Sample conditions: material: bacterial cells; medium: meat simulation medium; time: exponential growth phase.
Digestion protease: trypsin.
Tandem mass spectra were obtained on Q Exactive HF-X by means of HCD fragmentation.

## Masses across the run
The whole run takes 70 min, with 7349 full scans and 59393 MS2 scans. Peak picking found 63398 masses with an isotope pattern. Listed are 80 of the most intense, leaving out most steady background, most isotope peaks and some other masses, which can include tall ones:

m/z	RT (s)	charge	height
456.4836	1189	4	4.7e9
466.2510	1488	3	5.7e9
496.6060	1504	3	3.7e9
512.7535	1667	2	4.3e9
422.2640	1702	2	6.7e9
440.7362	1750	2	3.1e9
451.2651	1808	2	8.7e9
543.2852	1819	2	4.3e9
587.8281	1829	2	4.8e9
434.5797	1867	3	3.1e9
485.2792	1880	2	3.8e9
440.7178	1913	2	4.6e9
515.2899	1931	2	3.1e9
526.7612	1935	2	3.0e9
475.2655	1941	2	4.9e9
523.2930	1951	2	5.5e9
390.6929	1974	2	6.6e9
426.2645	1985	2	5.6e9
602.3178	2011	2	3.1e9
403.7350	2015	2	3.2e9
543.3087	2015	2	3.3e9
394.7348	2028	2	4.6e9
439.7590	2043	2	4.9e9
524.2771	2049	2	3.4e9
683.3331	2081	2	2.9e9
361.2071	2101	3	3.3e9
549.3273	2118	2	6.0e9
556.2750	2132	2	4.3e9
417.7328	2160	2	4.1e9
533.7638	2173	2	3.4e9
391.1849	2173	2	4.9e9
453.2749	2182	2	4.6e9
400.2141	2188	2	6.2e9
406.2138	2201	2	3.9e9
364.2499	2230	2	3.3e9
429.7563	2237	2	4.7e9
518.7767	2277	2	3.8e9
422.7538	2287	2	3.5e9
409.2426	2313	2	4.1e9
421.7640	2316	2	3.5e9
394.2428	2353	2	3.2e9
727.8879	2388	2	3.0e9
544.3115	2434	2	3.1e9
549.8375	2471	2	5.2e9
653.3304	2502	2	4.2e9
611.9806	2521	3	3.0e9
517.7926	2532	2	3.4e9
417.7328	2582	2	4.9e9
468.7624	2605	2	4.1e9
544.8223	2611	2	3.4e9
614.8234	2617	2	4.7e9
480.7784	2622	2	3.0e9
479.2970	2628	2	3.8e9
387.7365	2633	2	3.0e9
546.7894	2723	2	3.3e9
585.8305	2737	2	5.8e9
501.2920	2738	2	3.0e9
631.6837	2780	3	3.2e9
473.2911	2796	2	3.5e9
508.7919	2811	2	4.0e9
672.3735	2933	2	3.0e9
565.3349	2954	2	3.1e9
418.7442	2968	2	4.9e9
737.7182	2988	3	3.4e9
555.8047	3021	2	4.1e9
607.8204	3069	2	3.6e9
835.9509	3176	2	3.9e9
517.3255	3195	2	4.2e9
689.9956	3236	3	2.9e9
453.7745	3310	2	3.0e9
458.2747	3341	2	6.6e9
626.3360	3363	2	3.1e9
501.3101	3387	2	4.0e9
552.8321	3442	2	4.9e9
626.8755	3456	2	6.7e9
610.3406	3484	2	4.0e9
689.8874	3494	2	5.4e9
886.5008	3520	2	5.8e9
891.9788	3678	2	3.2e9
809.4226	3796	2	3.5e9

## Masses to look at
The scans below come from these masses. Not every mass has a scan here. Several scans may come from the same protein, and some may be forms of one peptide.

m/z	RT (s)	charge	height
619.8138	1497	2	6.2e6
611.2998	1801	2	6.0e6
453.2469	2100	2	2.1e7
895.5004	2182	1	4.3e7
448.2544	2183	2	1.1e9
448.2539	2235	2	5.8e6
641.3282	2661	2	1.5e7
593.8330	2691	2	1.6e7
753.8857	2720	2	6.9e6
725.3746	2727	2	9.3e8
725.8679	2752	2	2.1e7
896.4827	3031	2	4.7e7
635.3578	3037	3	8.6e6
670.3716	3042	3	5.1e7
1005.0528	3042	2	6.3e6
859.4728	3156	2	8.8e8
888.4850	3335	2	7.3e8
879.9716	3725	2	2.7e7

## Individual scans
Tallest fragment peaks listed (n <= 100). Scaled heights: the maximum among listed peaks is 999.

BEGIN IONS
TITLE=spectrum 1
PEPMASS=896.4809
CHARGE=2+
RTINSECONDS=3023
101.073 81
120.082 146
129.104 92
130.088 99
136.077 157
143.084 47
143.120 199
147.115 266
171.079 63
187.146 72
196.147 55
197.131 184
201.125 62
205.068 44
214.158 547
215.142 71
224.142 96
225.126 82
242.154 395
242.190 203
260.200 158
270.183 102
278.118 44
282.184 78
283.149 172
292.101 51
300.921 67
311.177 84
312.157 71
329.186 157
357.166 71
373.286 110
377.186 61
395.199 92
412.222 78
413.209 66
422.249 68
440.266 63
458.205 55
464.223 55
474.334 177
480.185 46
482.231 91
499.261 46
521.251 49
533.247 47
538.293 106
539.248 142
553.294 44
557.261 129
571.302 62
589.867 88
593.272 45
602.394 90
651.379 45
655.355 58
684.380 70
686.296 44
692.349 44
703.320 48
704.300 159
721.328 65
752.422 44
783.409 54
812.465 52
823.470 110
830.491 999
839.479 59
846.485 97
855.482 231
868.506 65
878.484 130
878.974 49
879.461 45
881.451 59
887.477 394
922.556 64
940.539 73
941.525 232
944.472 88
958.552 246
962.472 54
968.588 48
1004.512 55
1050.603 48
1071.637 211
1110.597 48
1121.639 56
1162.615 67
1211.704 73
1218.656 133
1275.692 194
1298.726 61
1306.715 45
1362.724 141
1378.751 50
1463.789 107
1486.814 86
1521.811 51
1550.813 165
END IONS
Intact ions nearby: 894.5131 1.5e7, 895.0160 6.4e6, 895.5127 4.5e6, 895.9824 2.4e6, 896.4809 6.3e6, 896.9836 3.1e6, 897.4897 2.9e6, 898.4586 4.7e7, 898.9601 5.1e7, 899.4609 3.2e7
Leading candidate: QLSTSGM[+15.9949]IQPMQTLIK [confident, 99%]
Source protein: Glycerol-3-phosphate ABC transporter, periplasmic glycerol-3-phosphate-binding protein (TC 3.A.1.1.3) (C122C_0020, A0ABM9V692)
Explained peaks:
mz,ion
147.115,y1
260.200,y2
373.286,y3
474.334,y4
602.394,y5
830.491,y7
958.552,y8
1071.637,y9
1275.692,y11
1362.724,y12
1463.789,y13
1550.813,y14
242.154,b2
329.186,b3
721.328,b7
962.472,b9
129.104,y1-H2O
130.088,y1-NH3
242.190,y2-H2O
940.539,y8-H2O
941.525,y8-NH3
1211.704,y11-CH4SO
1298.726,y12-CH4SO
1486.814,y14-CH4SO
224.142,b2-H2O
225.126,b2-NH3
311.177,b3-H2O
312.157,b3-NH3
412.222,b4-H2O
413.209,b4-NH3
499.261,b5-H2O
557.261,b6-NH3
703.320,b7-H2O
704.300,b7-NH3
101.073,a1
214.158,a2
887.477,parent-H2O++
187.146,internal-TL-CO
197.131,internal-TL-H2O
201.125,internal-LS
205.068,internal-GM[+15.9949]
215.142,internal-TL
292.101,internal-SGM[+15.9949]
357.166,internal-QPM
571.302,internal-PMQTL
684.380,internal-PMQTLI

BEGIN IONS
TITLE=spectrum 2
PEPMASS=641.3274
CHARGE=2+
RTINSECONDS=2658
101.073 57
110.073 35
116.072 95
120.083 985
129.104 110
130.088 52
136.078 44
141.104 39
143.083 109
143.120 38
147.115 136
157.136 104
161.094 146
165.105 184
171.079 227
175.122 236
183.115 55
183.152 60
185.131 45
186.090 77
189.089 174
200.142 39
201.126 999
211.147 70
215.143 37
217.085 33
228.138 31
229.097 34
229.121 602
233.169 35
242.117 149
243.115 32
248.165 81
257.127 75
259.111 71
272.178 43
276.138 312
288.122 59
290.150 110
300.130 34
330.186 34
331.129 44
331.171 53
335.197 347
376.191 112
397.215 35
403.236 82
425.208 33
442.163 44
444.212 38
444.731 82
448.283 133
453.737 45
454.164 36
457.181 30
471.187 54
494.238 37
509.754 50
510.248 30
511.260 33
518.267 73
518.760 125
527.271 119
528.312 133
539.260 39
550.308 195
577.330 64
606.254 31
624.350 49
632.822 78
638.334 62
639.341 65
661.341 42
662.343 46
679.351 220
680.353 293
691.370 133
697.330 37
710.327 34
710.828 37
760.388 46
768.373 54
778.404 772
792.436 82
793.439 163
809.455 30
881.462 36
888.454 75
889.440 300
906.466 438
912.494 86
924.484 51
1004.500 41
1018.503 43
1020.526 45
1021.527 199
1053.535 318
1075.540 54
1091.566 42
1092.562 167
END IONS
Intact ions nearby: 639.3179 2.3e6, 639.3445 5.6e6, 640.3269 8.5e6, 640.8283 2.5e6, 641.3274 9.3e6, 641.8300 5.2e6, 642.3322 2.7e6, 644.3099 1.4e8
Leading candidate: DLFQSNEISTK [confident, 99%]
Source protein: Glycerol-3-phosphate ABC transporter, periplasmic glycerol-3-phosphate-binding protein (TC 3.A.1.1.3) (C122C_0020, A0ABM9V692)
Explained peaks:
mz,ion
147.115,y1
248.165,y2
335.197,y3
448.283,y4
577.330,y5
691.370,y6
778.404,y7
906.466,y8
453.737,y8++
1053.535,y9
527.271,y9++
229.121,b2
376.191,b3
129.104,y1-H2O
130.088,y1-NH3
760.388,y7-H2O
888.454,y8-H2O
889.440,y8-NH3
444.731,y8-H2O++
518.267,y9-H2O++
518.760,y9-NH3++
201.126,a2
161.094,internal-ST-CO
171.079,internal-ST-H2O
189.089,internal-ST
276.138,internal-FQ
331.129,internal-SNE
444.212,internal-SNEI
101.073,imm Q
120.083,imm F

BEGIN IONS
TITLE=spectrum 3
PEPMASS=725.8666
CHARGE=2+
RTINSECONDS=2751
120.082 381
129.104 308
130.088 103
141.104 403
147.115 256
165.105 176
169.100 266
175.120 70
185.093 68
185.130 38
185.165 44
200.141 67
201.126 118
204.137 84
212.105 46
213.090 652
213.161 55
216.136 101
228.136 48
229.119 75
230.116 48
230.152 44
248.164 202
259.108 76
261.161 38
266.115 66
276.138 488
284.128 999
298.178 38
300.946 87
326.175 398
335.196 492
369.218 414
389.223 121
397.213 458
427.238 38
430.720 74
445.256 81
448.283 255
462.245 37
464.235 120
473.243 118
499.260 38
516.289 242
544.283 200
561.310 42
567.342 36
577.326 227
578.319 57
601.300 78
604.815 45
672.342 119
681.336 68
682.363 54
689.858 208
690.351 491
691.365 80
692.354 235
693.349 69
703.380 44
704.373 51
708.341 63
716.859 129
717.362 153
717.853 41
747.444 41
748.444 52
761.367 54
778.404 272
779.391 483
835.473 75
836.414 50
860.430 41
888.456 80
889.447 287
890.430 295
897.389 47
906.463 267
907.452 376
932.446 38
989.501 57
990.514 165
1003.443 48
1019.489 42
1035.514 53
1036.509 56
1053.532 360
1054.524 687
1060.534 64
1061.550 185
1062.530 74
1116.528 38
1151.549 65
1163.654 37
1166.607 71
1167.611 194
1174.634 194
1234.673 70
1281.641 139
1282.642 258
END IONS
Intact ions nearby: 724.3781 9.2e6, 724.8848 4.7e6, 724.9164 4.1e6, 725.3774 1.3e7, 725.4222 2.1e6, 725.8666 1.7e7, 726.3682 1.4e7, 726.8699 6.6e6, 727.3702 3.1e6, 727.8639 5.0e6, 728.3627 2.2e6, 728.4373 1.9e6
Relative to scan 2, this peptide measures about 169.08 Da heavier. The peaks in common include scan 2's y1, y2, y3, y4 and y5.
Leading candidate: APDLFQSN[+0.9840]EISTK [confident, 98%]
Source protein: Glycerol-3-phosphate ABC transporter, periplasmic glycerol-3-phosphate-binding protein (TC 3.A.1.1.3) (C122C_0020, A0ABM9V692)
Explained peaks:
mz,ion
147.115,y1
248.164,y2
335.196,y3
448.283,y4
577.326,y5
692.354,y6
779.391,y7
907.452,y8
1054.524,y9
1167.611,y10
1282.642,y11
690.351,y12++
169.100,b2
284.128,b3
397.213,b4
544.283,b5
672.342,b6
1003.443,b9
1116.528,b10
129.104,y1-H2O
130.088,y1-NH3
230.152,y2-H2O
761.367,y7-H2O
889.447,y8-H2O
890.430,y8-NH3
1036.509,y9-H2O
681.336,y12-H2O++
266.115,b3-H2O
141.104,a2
369.218,a4
516.289,a5
716.859,parent-H2O++
717.362,parent-NH3++
185.093,internal-PD-CO
201.126,internal-IS
213.090,internal-PD
229.119,internal-DL
261.161,internal-LF
276.138,internal-FQ
326.175,internal-PDL
389.223,internal-LFQ
473.243,internal-PDLF
120.082,imm F

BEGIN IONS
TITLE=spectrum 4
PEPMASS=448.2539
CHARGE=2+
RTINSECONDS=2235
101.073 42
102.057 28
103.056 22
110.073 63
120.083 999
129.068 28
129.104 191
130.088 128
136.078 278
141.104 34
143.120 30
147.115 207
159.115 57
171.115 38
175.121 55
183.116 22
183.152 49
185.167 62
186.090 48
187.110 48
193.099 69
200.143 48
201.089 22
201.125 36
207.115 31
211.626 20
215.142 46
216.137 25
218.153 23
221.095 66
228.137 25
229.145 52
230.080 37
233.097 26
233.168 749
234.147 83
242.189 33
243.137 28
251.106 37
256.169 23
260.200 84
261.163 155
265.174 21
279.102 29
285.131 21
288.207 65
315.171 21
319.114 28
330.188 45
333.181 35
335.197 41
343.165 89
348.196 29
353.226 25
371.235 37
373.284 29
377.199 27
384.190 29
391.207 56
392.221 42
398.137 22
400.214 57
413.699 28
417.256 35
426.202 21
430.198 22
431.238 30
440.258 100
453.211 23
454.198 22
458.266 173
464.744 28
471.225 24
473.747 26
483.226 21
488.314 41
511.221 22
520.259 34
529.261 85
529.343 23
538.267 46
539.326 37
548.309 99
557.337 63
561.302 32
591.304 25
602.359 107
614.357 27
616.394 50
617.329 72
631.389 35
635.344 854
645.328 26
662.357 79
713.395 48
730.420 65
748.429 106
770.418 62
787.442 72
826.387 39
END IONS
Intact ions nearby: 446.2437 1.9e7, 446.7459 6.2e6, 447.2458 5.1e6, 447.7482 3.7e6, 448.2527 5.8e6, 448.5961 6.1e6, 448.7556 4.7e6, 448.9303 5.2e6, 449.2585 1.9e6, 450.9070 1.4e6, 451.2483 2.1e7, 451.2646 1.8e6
Leading candidate: FLSVGGTSK [confident, 99%]
Source protein: Glycerol-3-phosphate ABC transporter, periplasmic glycerol-3-phosphate-binding protein (TC 3.A.1.1.3) (C122C_0020, A0ABM9V692)
Explained peaks:
mz,ion
147.115,y1
234.147,y2
335.197,y3
392.221,y4
548.309,y6
635.344,y7
748.429,y8
261.163,b2
348.196,b3
662.357,b7
129.104,y1-H2O
130.088,y1-NH3
216.137,y2-H2O
617.329,y7-H2O
730.420,y8-H2O
330.188,b3-H2O
233.168,a2
159.115,internal-SV-CO
183.116,internal-LS-H2O
187.110,internal-SV
201.125,internal-LS
315.171,internal-VGGT
120.083,imm F
Likely co-fragmented peptide: KLESVGQNDLIK, 3+, precursor 448.59. Ions: b2 242.189, y2 260.200, b3 371.235, y3 373.284, b4 458.266, y4 488.314, b5 557.337, y5 602.359, b6 614.357, y7 787.442

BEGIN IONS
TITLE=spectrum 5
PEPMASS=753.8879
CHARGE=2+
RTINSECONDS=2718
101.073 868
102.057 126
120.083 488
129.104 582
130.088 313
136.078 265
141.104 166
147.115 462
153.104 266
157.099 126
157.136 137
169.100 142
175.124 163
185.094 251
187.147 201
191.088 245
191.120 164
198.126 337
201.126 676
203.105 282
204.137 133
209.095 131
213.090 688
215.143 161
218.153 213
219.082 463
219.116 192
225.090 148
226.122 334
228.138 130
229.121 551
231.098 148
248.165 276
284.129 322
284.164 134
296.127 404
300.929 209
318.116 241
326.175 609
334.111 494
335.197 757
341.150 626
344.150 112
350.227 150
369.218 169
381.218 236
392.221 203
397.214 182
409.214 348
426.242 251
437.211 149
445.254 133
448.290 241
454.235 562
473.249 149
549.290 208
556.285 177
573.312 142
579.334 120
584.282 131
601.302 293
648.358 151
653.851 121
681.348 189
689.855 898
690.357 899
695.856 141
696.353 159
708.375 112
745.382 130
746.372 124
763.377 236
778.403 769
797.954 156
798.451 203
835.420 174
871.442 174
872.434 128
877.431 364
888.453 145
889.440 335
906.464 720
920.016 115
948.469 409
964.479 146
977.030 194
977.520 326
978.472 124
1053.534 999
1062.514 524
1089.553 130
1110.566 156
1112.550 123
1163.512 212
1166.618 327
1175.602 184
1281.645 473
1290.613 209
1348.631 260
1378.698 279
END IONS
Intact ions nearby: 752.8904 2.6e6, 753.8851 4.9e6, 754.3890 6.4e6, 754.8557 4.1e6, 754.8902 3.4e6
Relative to scan 3, the neutral mass is about 56.04 Da heavier. Shared peaks include that scan's y1, y2 and y3.
Leading candidate: [+57.0215]-APDLFQSNEISTK [probable, 85%]; or another sequence or form [unlikely, 15%]
Source protein: Glycerol-3-phosphate ABC transporter, periplasmic glycerol-3-phosphate-binding protein (TC 3.A.1.1.3) (C122C_0020, A0ABM9V692)
Explained peaks:
mz,ion
147.115,y1
248.165,y2
335.197,y3
778.403,y7
906.464,y8
1053.534,y9
1166.618,y10
1281.645,y11
1378.698,y12
689.855,y12++
226.122,b2
341.150,b3
454.235,b4
601.302,b5
129.104,y1-H2O
130.088,y1-NH3
888.453,y8-H2O
889.440,y8-NH3
681.348,y12-NH3++
101.073,a1
198.126,a2
426.242,a4
573.312,a5
326.175,internal-PDL
473.249,internal-PDLF
102.057,imm E
120.083,imm F
690.357,y12++ iso1

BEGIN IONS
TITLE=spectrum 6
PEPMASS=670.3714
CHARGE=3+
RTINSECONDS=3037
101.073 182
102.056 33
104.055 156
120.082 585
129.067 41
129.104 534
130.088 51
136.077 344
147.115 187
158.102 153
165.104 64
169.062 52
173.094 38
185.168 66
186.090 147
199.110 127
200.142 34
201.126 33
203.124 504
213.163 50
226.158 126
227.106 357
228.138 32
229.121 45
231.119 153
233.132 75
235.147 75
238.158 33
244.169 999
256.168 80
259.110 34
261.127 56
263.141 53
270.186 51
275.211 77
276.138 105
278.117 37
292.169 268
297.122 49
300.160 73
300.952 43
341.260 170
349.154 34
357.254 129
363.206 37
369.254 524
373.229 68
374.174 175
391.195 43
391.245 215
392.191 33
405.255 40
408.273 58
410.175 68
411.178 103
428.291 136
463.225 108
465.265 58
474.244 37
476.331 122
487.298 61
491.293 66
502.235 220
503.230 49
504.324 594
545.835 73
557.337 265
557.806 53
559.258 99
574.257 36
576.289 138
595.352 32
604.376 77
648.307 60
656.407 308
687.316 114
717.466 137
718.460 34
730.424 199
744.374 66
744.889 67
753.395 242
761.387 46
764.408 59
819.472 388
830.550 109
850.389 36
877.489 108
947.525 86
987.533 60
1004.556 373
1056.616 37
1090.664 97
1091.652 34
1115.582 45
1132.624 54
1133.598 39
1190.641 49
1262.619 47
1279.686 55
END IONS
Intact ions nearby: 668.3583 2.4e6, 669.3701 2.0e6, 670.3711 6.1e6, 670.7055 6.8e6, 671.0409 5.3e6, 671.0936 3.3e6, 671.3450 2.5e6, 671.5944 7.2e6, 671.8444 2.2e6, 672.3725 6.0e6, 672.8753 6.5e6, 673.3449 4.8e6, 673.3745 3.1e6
Leading candidate: YKVIPEFQGQYVEALPK [confident, 99%]
Source protein: Glycerol-3-phosphate ABC transporter, periplasmic glycerol-3-phosphate-binding protein (TC 3.A.1.1.3) (C122C_0020, A0ABM9V692)
Explained peaks:
mz,ion
147.115,y1
244.169,y2
357.254,y3
428.291,y4
557.337,y5
656.407,y6
819.472,y7
947.525,y8
1004.556,y9
1132.624,y10
1279.686,y11
753.395,y13++
292.169,b2
504.324,b4
730.424,b6
877.489,b7
1190.641,b10
129.104,y1-H2O
130.088,y1-NH3
226.158,y2-H2O
465.265,y8-H2O++
1115.582,y10-NH3
557.806,y10-H2O++
373.229,b3-H2O
487.298,b4-NH3
476.331,a4
185.168,internal-VI-CO
186.090,internal-QG
199.110,internal-PE-CO
201.126,internal-VE-CO
213.163,internal-VI
227.106,internal-PE
229.121,internal-VE
235.147,internal-YV-CO
263.141,internal-YV
276.138,internal-FQ
300.160,internal-VEA
341.260,internal-KVI
349.154,internal-GQY
374.174,internal-PEF
463.225,internal-YVEA
502.235,internal-PEFQ
559.258,internal-PEFQG
687.316,internal-PEFQGQ
101.073,imm Q
102.056,imm E
120.082,imm F
136.077,imm Y

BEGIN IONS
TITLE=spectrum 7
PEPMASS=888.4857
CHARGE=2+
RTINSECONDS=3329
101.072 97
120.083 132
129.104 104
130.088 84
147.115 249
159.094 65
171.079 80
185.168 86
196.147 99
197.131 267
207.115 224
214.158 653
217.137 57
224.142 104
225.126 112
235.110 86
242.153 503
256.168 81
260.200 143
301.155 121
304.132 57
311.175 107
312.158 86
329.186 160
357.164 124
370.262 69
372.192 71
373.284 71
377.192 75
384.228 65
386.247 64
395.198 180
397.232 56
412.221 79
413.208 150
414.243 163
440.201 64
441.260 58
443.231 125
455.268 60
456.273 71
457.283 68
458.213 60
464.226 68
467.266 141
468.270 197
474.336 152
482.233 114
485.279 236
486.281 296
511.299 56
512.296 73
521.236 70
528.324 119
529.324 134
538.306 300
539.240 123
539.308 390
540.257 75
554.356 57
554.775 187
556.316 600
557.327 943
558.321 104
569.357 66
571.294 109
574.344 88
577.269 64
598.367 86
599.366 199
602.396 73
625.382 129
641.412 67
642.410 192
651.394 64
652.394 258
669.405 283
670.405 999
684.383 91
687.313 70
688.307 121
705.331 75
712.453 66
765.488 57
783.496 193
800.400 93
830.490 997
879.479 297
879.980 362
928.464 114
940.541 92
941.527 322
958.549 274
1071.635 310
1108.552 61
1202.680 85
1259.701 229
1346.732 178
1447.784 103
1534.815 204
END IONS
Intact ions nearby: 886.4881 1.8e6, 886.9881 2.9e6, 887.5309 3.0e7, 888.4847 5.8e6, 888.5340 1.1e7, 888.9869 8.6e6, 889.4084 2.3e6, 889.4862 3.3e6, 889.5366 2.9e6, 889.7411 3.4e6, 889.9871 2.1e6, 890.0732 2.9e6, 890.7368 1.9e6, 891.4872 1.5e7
Compared with scan 1, the neutral mass is about 15.99 Da lighter. The peaks in common include that scan's y1, y2, y3, y4, y5, y7, y8 and y9. Moved by the same mass: that scan's b7 to 705.331, y11 to 1259.701, y12 to 1346.732, y13 to 1447.784, y14 to 1534.815.
Leading candidate: QLSTSGMIQPMQTLIK [confident, 99%]
Source protein: Glycerol-3-phosphate ABC transporter, periplasmic glycerol-3-phosphate-binding protein (TC 3.A.1.1.3) (C122C_0020, A0ABM9V692)
Explained peaks:
mz,ion
147.115,y1
260.200,y2
373.284,y3
474.336,y4
602.396,y5
830.490,y7
958.549,y8
1071.635,y9
1202.680,y10
1259.701,y11
1346.732,y12
1447.784,y13
1534.815,y14
242.153,b2
329.186,b3
705.331,b7
129.104,y1-H2O
130.088,y1-NH3
940.541,y8-H2O
941.527,y8-NH3
224.142,b2-H2O
225.126,b2-NH3
311.175,b3-H2O
312.158,b3-NH3
412.221,b4-H2O
413.208,b4-NH3
688.307,b7-NH3
800.400,b8-H2O
928.464,b9-H2O
101.072,a1
214.158,a2
879.479,parent-H2O++
357.164,internal-QPM
458.213,internal-PMQT
571.294,internal-PMQTL
684.383,internal-PMQTLI
879.980,parent-H2O++ iso1

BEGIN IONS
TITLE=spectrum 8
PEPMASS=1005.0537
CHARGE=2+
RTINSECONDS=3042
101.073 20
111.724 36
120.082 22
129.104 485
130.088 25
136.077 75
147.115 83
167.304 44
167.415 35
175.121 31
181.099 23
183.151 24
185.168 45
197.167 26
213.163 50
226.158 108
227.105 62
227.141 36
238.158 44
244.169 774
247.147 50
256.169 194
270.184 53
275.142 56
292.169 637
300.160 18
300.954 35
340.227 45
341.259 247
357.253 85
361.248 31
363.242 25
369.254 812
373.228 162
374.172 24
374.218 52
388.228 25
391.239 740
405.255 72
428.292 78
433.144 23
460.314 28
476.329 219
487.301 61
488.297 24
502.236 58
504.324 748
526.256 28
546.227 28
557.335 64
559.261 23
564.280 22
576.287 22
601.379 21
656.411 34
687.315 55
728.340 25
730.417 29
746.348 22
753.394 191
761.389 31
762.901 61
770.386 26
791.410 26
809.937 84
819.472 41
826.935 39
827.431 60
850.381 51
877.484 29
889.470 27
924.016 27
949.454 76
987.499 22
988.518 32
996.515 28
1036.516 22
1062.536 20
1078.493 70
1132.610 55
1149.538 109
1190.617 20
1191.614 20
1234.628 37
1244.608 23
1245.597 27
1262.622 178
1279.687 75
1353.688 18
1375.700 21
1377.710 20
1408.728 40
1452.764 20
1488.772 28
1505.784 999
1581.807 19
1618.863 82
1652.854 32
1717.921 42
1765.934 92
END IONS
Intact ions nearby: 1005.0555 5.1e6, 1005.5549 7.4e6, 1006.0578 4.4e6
Same neutral mass as scan 6, at another charge and at about the same time. The peaks in common include that scan's y3, y4, y5, y6, y7, y10, y11 and y13++.
Leading candidate: YKVIPEFQGQYVEALPK [confident, 99%]
Source protein: Glycerol-3-phosphate ABC transporter, periplasmic glycerol-3-phosphate-binding protein (TC 3.A.1.1.3) (C122C_0020, A0ABM9V692)
Explained peaks:
mz,ion
147.115,y1
244.169,y2
357.253,y3
428.292,y4
557.335,y5
656.411,y6
819.472,y7
1132.610,y10
1279.687,y11
1408.728,y12
1505.784,y13
753.394,y13++
1618.863,y14
809.937,y14++
1717.921,y15
292.169,b2
391.239,b3
504.324,b4
601.379,b5
730.417,b6
877.484,b7
1353.688,b11
1452.764,b12
1581.807,b13
791.410,b13++
1652.854,b14
826.935,b14++
1765.934,b15
129.104,y1-H2O
130.088,y1-NH3
226.158,y2-H2O
227.141,y2-NH3
340.227,y3-NH3
1488.772,y13-NH3
275.142,b2-NH3
373.228,b3-H2O
487.301,b4-NH3
988.518,b8-NH3
363.242,a3
476.329,a4
185.168,internal-VI-CO
213.163,internal-VI
227.105,internal-PE
300.160,internal-VEA
341.259,internal-KVI
374.172,internal-PEF
502.236,internal-PEFQ
559.261,internal-PEFQG
687.315,internal-PEFQGQ
101.073,imm Q
120.082,imm F
136.077,imm Y
827.431,b14++ iso1

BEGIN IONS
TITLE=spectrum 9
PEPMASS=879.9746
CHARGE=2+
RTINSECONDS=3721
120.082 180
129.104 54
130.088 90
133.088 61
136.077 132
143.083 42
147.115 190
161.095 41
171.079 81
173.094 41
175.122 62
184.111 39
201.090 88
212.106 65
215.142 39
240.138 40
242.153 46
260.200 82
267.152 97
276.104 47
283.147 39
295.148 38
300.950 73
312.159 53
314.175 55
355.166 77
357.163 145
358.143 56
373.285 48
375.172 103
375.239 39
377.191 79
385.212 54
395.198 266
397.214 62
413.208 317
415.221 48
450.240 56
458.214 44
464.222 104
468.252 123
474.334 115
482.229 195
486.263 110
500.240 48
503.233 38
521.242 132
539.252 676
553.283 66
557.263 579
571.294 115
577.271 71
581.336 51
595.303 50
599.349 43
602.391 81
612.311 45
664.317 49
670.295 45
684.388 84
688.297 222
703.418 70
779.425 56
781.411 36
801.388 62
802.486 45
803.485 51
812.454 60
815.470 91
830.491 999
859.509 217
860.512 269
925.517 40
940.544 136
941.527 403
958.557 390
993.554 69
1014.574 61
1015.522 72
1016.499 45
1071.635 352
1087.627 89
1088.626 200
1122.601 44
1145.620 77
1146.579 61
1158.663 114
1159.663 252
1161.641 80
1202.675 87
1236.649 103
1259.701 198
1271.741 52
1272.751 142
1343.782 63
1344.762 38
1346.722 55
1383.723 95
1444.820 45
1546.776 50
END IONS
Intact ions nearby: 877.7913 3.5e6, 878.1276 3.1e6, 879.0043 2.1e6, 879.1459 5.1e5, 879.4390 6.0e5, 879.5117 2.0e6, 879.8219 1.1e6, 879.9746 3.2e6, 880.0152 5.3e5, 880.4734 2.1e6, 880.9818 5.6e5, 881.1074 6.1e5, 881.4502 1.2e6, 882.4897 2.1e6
Compared with scan 7, the neutral mass is about 17.02 Da lighter. The peaks in common include that scan's y4, y5, y7, y8, y9, y10, y11 and y12. Moved by the same mass: scan 7's b3 to 312.159, b7 to 688.297.
Leading candidate: [-17.0265]-QLSTSGMIQPMQTLIK [confident, 99%]
Source protein: Glycerol-3-phosphate ABC transporter, periplasmic glycerol-3-phosphate-binding protein (TC 3.A.1.1.3) (C122C_0020, A0ABM9V692)
Explained peaks:
mz,ion
147.115,y1
260.200,y2
373.285,y3
474.334,y4
602.391,y5
830.491,y7
958.557,y8
1071.635,y9
1202.675,y10
1259.701,y11
1346.722,y12
312.159,b3
413.208,b4
500.240,b5
557.263,b6
688.297,b7
801.388,b8
129.104,y1-H2O
130.088,y1-NH3
940.544,y8-H2O
941.527,y8-NH3
395.198,b4-H2O
482.229,b5-H2O
539.252,b6-H2O
670.295,b7-H2O
385.212,a4
215.142,internal-TL
242.153,internal-IQ
276.104,internal-SGM
357.163,internal-QPM
458.214,internal-PMQT
571.294,internal-PMQTL
Likely co-fragmented peptide: GSLLDIFAQPTQQLTK, 2+, precursor 880.49. Ions: b5 486.263, b6 599.349, y7 815.470, y9 1014.574, y10 1161.641

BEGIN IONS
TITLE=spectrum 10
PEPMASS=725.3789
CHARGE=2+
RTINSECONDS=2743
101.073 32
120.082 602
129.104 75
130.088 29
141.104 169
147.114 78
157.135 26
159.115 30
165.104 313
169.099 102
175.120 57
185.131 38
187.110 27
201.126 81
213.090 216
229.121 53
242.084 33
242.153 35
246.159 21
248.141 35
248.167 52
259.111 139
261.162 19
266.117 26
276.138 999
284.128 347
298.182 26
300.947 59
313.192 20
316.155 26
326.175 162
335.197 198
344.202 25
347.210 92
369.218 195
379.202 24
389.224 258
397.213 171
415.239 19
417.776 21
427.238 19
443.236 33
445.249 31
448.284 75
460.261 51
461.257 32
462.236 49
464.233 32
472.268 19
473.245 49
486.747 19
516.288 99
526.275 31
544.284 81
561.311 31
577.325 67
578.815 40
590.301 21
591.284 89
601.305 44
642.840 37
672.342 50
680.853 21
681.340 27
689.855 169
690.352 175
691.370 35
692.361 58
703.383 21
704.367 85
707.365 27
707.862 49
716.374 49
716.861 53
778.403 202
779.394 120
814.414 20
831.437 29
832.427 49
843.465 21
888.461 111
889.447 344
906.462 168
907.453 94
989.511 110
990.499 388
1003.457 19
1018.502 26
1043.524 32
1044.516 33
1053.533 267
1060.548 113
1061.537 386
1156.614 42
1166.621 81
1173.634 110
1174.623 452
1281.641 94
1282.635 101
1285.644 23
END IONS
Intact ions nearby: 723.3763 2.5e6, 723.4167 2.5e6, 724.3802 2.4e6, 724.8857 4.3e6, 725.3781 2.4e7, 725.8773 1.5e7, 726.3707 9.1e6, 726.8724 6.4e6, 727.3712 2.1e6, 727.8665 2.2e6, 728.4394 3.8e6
Compared with scan 3, the neutral mass is about 0.98 Da lighter. The peaks in common include scan 3's b4, b5, b6, y1, y2, y3, y4 and y5. Shifted by that mass: scan 3's y6 to 691.370, y7 to 778.403, y8 to 906.462, y9 to 1053.533, y10 to 1166.621.
Leading candidate: APDLFQSNEISTK [probable, 90%]
Source protein: Glycerol-3-phosphate ABC transporter, periplasmic glycerol-3-phosphate-binding protein (TC 3.A.1.1.3) (C122C_0020, A0ABM9V692)
Explained peaks:
mz,ion
147.114,y1
248.167,y2
335.197,y3
448.284,y4
577.325,y5
691.370,y6
778.403,y7
906.462,y8
1053.533,y9
1166.621,y10
1281.641,y11
689.855,y12++
169.099,b2
284.128,b3
397.213,b4
544.284,b5
672.342,b6
129.104,y1-H2O
130.088,y1-NH3
888.461,y8-H2O
680.853,y12-H2O++
681.340,y12-NH3++
266.117,b3-H2O
379.202,b4-H2O
526.275,b5-H2O
141.104,a2
369.218,a4
516.288,a5
716.374,parent-H2O++
716.861,parent-NH3++
326.175,internal-PDL
389.224,internal-LFQ
473.245,internal-PDLF
601.305,internal-PDLFQ
101.073,imm Q
120.082,imm F
690.352,y12++ iso1
1282.635,y11 iso1

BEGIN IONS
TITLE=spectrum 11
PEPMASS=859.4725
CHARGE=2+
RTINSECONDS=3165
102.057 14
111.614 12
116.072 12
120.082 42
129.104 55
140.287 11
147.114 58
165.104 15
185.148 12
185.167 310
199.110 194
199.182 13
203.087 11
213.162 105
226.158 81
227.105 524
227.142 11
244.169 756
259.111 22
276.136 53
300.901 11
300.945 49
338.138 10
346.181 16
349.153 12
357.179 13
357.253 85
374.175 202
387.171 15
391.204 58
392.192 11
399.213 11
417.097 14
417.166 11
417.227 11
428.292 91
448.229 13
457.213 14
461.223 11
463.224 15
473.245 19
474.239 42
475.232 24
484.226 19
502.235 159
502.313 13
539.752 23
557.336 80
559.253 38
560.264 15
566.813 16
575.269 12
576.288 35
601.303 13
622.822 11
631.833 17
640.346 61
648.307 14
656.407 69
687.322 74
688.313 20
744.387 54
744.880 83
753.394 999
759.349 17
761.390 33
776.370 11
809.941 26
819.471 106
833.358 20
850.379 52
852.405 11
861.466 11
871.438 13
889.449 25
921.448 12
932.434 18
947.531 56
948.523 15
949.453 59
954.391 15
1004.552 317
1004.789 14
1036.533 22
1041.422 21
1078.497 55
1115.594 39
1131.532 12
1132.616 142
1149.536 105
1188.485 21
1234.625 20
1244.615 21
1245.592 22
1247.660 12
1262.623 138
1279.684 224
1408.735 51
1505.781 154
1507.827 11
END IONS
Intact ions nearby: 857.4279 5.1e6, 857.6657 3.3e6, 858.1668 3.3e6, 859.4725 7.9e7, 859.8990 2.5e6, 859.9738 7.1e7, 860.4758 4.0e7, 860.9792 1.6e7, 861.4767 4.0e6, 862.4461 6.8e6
Compared with scan 6, this peptide measures about 291.16 Da lighter. The peaks in common include that scan's y5, y6, y7, y8, y9, y10, y11 and y13++. Moved by the same mass: that scan's b4 to 213.162 (b2 here).
Leading candidate: VIPEFQGQYVEALPK [confident, 99%]
Source protein: Glycerol-3-phosphate ABC transporter, periplasmic glycerol-3-phosphate-binding protein (TC 3.A.1.1.3) (C122C_0020, A0ABM9V692)
Explained peaks:
mz,ion
147.114,y1
244.169,y2
357.253,y3
428.292,y4
557.336,y5
656.407,y6
819.471,y7
947.531,y8
1004.552,y9
1132.616,y10
566.813,y10++
1279.684,y11
640.346,y11++
1408.735,y12
1505.781,y13
753.394,y13++
809.941,y14++
213.162,b2
129.104,y1-H2O
226.158,y2-H2O
227.142,y2-NH3
1115.594,y10-NH3
631.833,y11-NH3++
744.387,y13-H2O++
744.880,y13-NH3++
185.167,a2
199.110,internal-PE-CO
227.105,internal-PE
276.136,internal-FQ
349.153,internal-GQY
374.175,internal-PEF
391.204,internal-QYV
461.223,internal-FQGQ
463.224,internal-YVEA
502.235,internal-PEFQ
687.322,internal-PEFQGQ
102.057,imm E
120.082,imm F

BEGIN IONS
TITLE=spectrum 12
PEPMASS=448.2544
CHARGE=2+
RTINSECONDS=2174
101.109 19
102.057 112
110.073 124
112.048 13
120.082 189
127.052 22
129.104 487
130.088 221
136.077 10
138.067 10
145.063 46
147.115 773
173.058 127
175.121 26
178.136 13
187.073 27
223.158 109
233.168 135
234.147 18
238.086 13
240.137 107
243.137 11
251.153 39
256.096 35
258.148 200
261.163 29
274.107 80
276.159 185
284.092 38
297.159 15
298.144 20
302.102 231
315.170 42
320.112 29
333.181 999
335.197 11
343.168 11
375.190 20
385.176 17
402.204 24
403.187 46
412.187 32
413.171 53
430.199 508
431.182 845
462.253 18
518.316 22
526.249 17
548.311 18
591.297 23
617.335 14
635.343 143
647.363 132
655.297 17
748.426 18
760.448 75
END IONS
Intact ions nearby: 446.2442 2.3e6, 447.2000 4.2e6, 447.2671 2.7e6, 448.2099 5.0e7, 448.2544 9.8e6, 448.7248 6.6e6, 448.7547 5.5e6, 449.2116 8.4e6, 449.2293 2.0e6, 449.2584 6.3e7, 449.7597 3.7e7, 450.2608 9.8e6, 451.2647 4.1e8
The same precursor as scan 4. Shared peaks include that scan's b2, y1, y2, y3, y6, y7 and y8.
Leading candidate: FLSVGGTSK [confident, 99%]
Source protein: Glycerol-3-phosphate ABC transporter, periplasmic glycerol-3-phosphate-binding protein (TC 3.A.1.1.3) (C122C_0020, A0ABM9V692)
Explained peaks:
mz,ion
147.115,y1
234.147,y2
335.197,y3
548.311,y6
635.343,y7
748.426,y8
261.163,b2
129.104,y1-H2O
130.088,y1-NH3
375.190,y4-NH3
617.335,y7-H2O
233.168,a2
315.170,internal-VGGT
101.109,imm K
120.082,imm F

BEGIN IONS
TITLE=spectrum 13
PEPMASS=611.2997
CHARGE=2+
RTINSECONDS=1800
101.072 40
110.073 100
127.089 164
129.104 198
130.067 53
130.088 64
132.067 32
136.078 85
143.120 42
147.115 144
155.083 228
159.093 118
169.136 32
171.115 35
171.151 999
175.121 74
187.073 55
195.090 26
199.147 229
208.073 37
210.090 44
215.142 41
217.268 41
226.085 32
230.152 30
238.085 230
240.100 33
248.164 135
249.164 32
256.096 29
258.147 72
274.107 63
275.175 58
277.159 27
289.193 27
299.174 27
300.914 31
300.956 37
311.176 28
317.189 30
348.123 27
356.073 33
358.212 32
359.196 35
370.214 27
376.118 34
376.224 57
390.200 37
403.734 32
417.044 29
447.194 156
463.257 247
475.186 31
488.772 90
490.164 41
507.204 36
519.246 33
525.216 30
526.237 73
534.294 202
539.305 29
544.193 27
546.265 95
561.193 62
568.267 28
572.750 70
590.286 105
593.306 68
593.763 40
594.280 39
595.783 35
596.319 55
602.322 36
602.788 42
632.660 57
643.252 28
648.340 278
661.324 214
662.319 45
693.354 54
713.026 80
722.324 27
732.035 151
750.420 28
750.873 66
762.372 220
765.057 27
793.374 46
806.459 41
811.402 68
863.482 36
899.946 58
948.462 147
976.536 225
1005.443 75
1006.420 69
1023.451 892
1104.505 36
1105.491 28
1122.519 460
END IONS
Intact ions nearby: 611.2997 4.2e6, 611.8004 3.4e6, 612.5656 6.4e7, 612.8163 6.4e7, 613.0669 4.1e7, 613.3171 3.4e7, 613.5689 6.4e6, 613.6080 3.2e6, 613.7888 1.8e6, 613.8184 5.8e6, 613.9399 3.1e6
Leading candidate: VVN[-17.0265]DYNASQTK [likely, 75%]; or another sequence or form [unlikely, 25%]
Source protein: Glycerol-3-phosphate ABC transporter, periplasmic glycerol-3-phosphate-binding protein (TC 3.A.1.1.3) (C122C_0020, A0ABM9V692), if the peptide is right
Explained peaks:
mz,ion
147.115,y1
248.164,y2
376.224,y3
463.257,y4
534.294,y5
648.340,y6
811.402,y7
1023.451,y9
1122.519,y10
199.147,b2
129.104,y1-H2O
130.088,y1-NH3
230.152,y2-H2O
358.212,y3-H2O
359.196,y3-NH3
1005.443,y9-H2O
1006.420,y9-NH3
1104.505,y10-H2O
1105.491,y10-NH3
171.151,a2
602.788,parent-NH3++
376.118,internal-N[-17.0265]DY
475.186,internal-VN[-17.0265]DY
490.164,internal-N[-17.0265]DYN
101.072,imm Q
136.078,imm Y

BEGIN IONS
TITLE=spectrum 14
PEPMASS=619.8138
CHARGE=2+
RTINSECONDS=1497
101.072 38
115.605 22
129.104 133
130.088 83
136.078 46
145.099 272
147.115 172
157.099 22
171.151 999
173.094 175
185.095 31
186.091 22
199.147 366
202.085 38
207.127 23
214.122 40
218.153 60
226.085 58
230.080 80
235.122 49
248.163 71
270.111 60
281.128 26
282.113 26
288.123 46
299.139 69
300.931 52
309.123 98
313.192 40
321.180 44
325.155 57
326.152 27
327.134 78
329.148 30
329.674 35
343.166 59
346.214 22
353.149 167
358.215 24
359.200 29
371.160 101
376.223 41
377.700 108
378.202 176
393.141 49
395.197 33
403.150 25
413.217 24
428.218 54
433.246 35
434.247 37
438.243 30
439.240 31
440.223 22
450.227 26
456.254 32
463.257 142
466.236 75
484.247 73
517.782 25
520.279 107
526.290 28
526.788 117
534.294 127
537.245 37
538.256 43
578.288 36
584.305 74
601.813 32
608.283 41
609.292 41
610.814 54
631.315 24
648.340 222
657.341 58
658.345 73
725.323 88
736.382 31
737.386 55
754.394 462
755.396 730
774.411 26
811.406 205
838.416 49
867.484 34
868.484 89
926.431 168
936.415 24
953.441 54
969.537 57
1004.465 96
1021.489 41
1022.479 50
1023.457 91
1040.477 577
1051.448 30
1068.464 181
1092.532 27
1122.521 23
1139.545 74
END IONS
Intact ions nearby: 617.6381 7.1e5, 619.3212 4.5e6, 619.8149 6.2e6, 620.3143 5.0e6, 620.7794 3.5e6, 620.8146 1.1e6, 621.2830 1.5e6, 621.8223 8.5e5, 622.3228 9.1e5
Leading candidate: VVNDYNASQTK [confident, 99%]
Source protein: Glycerol-3-phosphate ABC transporter, periplasmic glycerol-3-phosphate-binding protein (TC 3.A.1.1.3) (C122C_0020, A0ABM9V692)
Explained peaks:
mz,ion
147.115,y1
248.163,y2
376.223,y3
463.257,y4
534.294,y5
648.340,y6
811.406,y7
926.431,y8
1040.477,y9
1139.545,y10
199.147,b2
313.192,b3
428.218,b4
129.104,y1-H2O
130.088,y1-NH3
358.215,y3-H2O
359.200,y3-NH3
631.315,y6-NH3
1023.457,y9-NH3
1122.521,y10-NH3
171.151,a2
329.148,internal-VND
101.072,imm Q
136.078,imm Y
Likely co-fragmented peptide: TADDLM[+15.9949]QESSK, 2+, precursor 620.78. Ions: b2 173.094, b3 288.123, y3 321.180, b4 403.150, y4 450.227, y5 578.288, y6 725.323, y8 953.441, y9 1068.464

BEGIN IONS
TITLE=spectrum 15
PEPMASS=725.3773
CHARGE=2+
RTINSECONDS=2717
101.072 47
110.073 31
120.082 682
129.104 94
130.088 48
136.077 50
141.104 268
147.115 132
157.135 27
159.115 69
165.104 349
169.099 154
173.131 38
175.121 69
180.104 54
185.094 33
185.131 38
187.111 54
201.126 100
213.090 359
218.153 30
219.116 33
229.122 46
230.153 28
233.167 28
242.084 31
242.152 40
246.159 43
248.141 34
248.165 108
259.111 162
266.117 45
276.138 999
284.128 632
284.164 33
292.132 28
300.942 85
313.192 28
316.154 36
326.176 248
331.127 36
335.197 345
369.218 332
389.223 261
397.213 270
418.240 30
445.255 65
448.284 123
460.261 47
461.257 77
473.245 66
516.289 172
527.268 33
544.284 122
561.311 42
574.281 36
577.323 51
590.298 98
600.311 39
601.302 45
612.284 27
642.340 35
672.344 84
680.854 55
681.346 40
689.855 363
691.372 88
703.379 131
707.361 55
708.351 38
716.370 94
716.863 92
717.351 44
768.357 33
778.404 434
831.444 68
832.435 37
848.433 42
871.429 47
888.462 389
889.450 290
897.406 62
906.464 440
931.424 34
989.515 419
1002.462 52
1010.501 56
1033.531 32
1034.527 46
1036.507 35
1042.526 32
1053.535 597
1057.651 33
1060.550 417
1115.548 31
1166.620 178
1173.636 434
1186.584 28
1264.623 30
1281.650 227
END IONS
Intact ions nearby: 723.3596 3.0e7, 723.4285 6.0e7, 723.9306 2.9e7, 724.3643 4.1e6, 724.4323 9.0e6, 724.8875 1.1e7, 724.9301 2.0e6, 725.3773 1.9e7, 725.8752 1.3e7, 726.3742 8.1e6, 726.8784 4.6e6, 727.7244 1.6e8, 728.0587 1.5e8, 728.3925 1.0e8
Same precursor as scan 10 and at about the same time. The peaks in common include scan 10's y5, y6, y7, y8, y9, y10, y11 and y12++.
Leading candidate: APDLFQSNEISTK [confident, 99%]
Source protein: Glycerol-3-phosphate ABC transporter, periplasmic glycerol-3-phosphate-binding protein (TC 3.A.1.1.3) (C122C_0020, A0ABM9V692)
Explained peaks:
mz,ion
147.115,y1
248.165,y2
335.197,y3
448.284,y4
577.323,y5
691.372,y6
778.404,y7
906.464,y8
1053.535,y9
527.268,y9++
1166.620,y10
1281.650,y11
689.855,y12++
169.099,b2
284.128,b3
397.213,b4
544.284,b5
672.344,b6
1002.462,b9
1115.548,b10
129.104,y1-H2O
130.088,y1-NH3
230.153,y2-H2O
888.462,y8-H2O
1036.507,y9-NH3
1264.623,y11-NH3
680.854,y12-H2O++
681.346,y12-NH3++
266.117,b3-H2O
141.104,a2
369.218,a4
516.289,a5
716.370,parent-H2O++
716.863,parent-NH3++
173.131,internal-IS-CO
185.094,internal-PD-CO
201.126,internal-IS
213.090,internal-PD
229.122,internal-DL
248.141,internal-FQ-CO
276.138,internal-FQ
326.176,internal-PDL
331.127,internal-SNE
389.223,internal-LFQ
473.245,internal-PDLF
601.302,internal-PDLFQ
101.072,imm Q
120.082,imm F

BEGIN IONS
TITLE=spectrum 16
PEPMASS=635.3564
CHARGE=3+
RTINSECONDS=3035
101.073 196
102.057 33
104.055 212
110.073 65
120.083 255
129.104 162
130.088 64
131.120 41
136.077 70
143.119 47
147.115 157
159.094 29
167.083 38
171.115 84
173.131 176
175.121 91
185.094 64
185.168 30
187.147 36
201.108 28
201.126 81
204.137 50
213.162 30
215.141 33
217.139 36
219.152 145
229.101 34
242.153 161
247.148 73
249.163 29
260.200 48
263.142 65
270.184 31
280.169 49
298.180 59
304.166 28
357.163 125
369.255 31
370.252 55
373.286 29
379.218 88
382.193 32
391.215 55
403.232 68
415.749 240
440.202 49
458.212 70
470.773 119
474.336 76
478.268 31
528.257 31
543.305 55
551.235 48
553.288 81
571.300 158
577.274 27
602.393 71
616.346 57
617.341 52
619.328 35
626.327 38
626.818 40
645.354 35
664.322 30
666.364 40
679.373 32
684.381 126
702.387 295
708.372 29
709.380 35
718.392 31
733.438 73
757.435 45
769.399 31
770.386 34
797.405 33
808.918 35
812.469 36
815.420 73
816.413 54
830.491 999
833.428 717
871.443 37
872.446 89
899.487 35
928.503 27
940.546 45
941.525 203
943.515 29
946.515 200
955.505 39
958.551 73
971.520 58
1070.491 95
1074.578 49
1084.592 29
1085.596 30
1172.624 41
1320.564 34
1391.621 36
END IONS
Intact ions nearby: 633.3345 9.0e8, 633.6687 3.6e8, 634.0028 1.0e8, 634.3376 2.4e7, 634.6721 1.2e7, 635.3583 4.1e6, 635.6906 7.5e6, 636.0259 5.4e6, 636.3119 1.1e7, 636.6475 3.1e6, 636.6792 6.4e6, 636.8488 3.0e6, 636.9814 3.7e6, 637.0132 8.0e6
Compared with scan 7, the neutral mass is about 128.09 Da heavier. Shared peaks include scan 7's y1, y2, y3, y4, y5, y7 and y8. Moved by the same mass: scan 7's b2 to 370.252 (b3 here), b7 to 833.428 (b8 here).
Leading candidate: KQLSTSGMIQPMQTLIK [confident, 99%]
Source protein: Glycerol-3-phosphate ABC transporter, periplasmic glycerol-3-phosphate-binding protein (TC 3.A.1.1.3) (C122C_0020, A0ABM9V692)
Explained peaks:
mz,ion
147.115,y1
260.200,y2
373.286,y3
187.147,y3++
474.336,y4
602.393,y5
733.438,y6
830.491,y7
415.749,y7++
958.551,y8
370.252,b3
702.387,b7
833.428,b8
946.515,b9
1074.578,b10
129.104,y1-H2O
130.088,y1-NH3
940.546,y8-H2O
941.525,y8-NH3
470.773,y8-H2O++
120.083,b2-H2O++
684.381,b7-H2O
815.420,b8-H2O
928.503,b9-H2O
173.131,internal-LS-CO
201.108,internal-PM-CO
201.126,internal-LS
215.141,internal-TL
229.101,internal-PM
242.153,internal-QL
357.163,internal-QPM
458.212,internal-PMQT
571.300,internal-PMQTL
101.073,imm Q
104.055,imm M

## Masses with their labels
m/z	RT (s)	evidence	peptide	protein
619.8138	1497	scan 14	VVNDYNASQTK	Glycerol-3-phosphate ABC transporter, periplasmic glycerol-3-phosphate-binding protein (TC 3.A.1.1.3) (A0ABM9V692)
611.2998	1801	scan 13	VVN[-17.0265]DYNASQTK (uncertain)	Glycerol-3-phosphate ABC transporter, periplasmic glycerol-3-phosphate-binding protein (TC 3.A.1.1.3) (A0ABM9V692), if the peptide is right
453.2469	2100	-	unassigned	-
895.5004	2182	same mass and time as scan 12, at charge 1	FLSVGGTSK	Glycerol-3-phosphate ABC transporter, periplasmic glycerol-3-phosphate-binding protein (TC 3.A.1.1.3) (A0ABM9V692)
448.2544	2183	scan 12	FLSVGGTSK	Glycerol-3-phosphate ABC transporter, periplasmic glycerol-3-phosphate-binding protein (TC 3.A.1.1.3) (A0ABM9V692)
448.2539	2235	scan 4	FLSVGGTSK	Glycerol-3-phosphate ABC transporter, periplasmic glycerol-3-phosphate-binding protein (TC 3.A.1.1.3) (A0ABM9V692)
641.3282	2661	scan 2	DLFQSNEISTK	Glycerol-3-phosphate ABC transporter, periplasmic glycerol-3-phosphate-binding protein (TC 3.A.1.1.3) (A0ABM9V692)
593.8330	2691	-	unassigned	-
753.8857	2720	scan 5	[+57.0215]-APDLFQSNEISTK	Glycerol-3-phosphate ABC transporter, periplasmic glycerol-3-phosphate-binding protein (TC 3.A.1.1.3) (A0ABM9V692)
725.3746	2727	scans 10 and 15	APDLFQSNEISTK	Glycerol-3-phosphate ABC transporter, periplasmic glycerol-3-phosphate-binding protein (TC 3.A.1.1.3) (A0ABM9V692)
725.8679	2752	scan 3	APDLFQSN[+0.9840]EISTK	Glycerol-3-phosphate ABC transporter, periplasmic glycerol-3-phosphate-binding protein (TC 3.A.1.1.3) (A0ABM9V692)
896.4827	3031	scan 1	QLSTSGM[+15.9949]IQPMQTLIK	Glycerol-3-phosphate ABC transporter, periplasmic glycerol-3-phosphate-binding protein (TC 3.A.1.1.3) (A0ABM9V692)
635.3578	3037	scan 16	KQLSTSGMIQPMQTLIK	Glycerol-3-phosphate ABC transporter, periplasmic glycerol-3-phosphate-binding protein (TC 3.A.1.1.3) (A0ABM9V692)
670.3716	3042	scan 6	YKVIPEFQGQYVEALPK	Glycerol-3-phosphate ABC transporter, periplasmic glycerol-3-phosphate-binding protein (TC 3.A.1.1.3) (A0ABM9V692)
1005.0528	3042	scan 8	YKVIPEFQGQYVEALPK	Glycerol-3-phosphate ABC transporter, periplasmic glycerol-3-phosphate-binding protein (TC 3.A.1.1.3) (A0ABM9V692)
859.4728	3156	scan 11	VIPEFQGQYVEALPK	Glycerol-3-phosphate ABC transporter, periplasmic glycerol-3-phosphate-binding protein (TC 3.A.1.1.3) (A0ABM9V692)
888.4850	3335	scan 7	QLSTSGMIQPMQTLIK	Glycerol-3-phosphate ABC transporter, periplasmic glycerol-3-phosphate-binding protein (TC 3.A.1.1.3) (A0ABM9V692)
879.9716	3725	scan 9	[-17.0265]-QLSTSGMIQPMQTLIK	Glycerol-3-phosphate ABC transporter, periplasmic glycerol-3-phosphate-binding protein (TC 3.A.1.1.3) (A0ABM9V692)

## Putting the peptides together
- Scans 1, 2, 3, 4, 5, 6, 7, 8, 9, 10, 11, 12, 14, 15 and 16: 8 peptides of Glycerol-3-phosphate ABC transporter, periplasmic glycerol-3-phosphate-binding protein (TC 3.A.1.1.3) (C122C_0020, A0ABM9V692). These scans cover residues 52-117 of its 442 residues. Scan 13 may belong here too.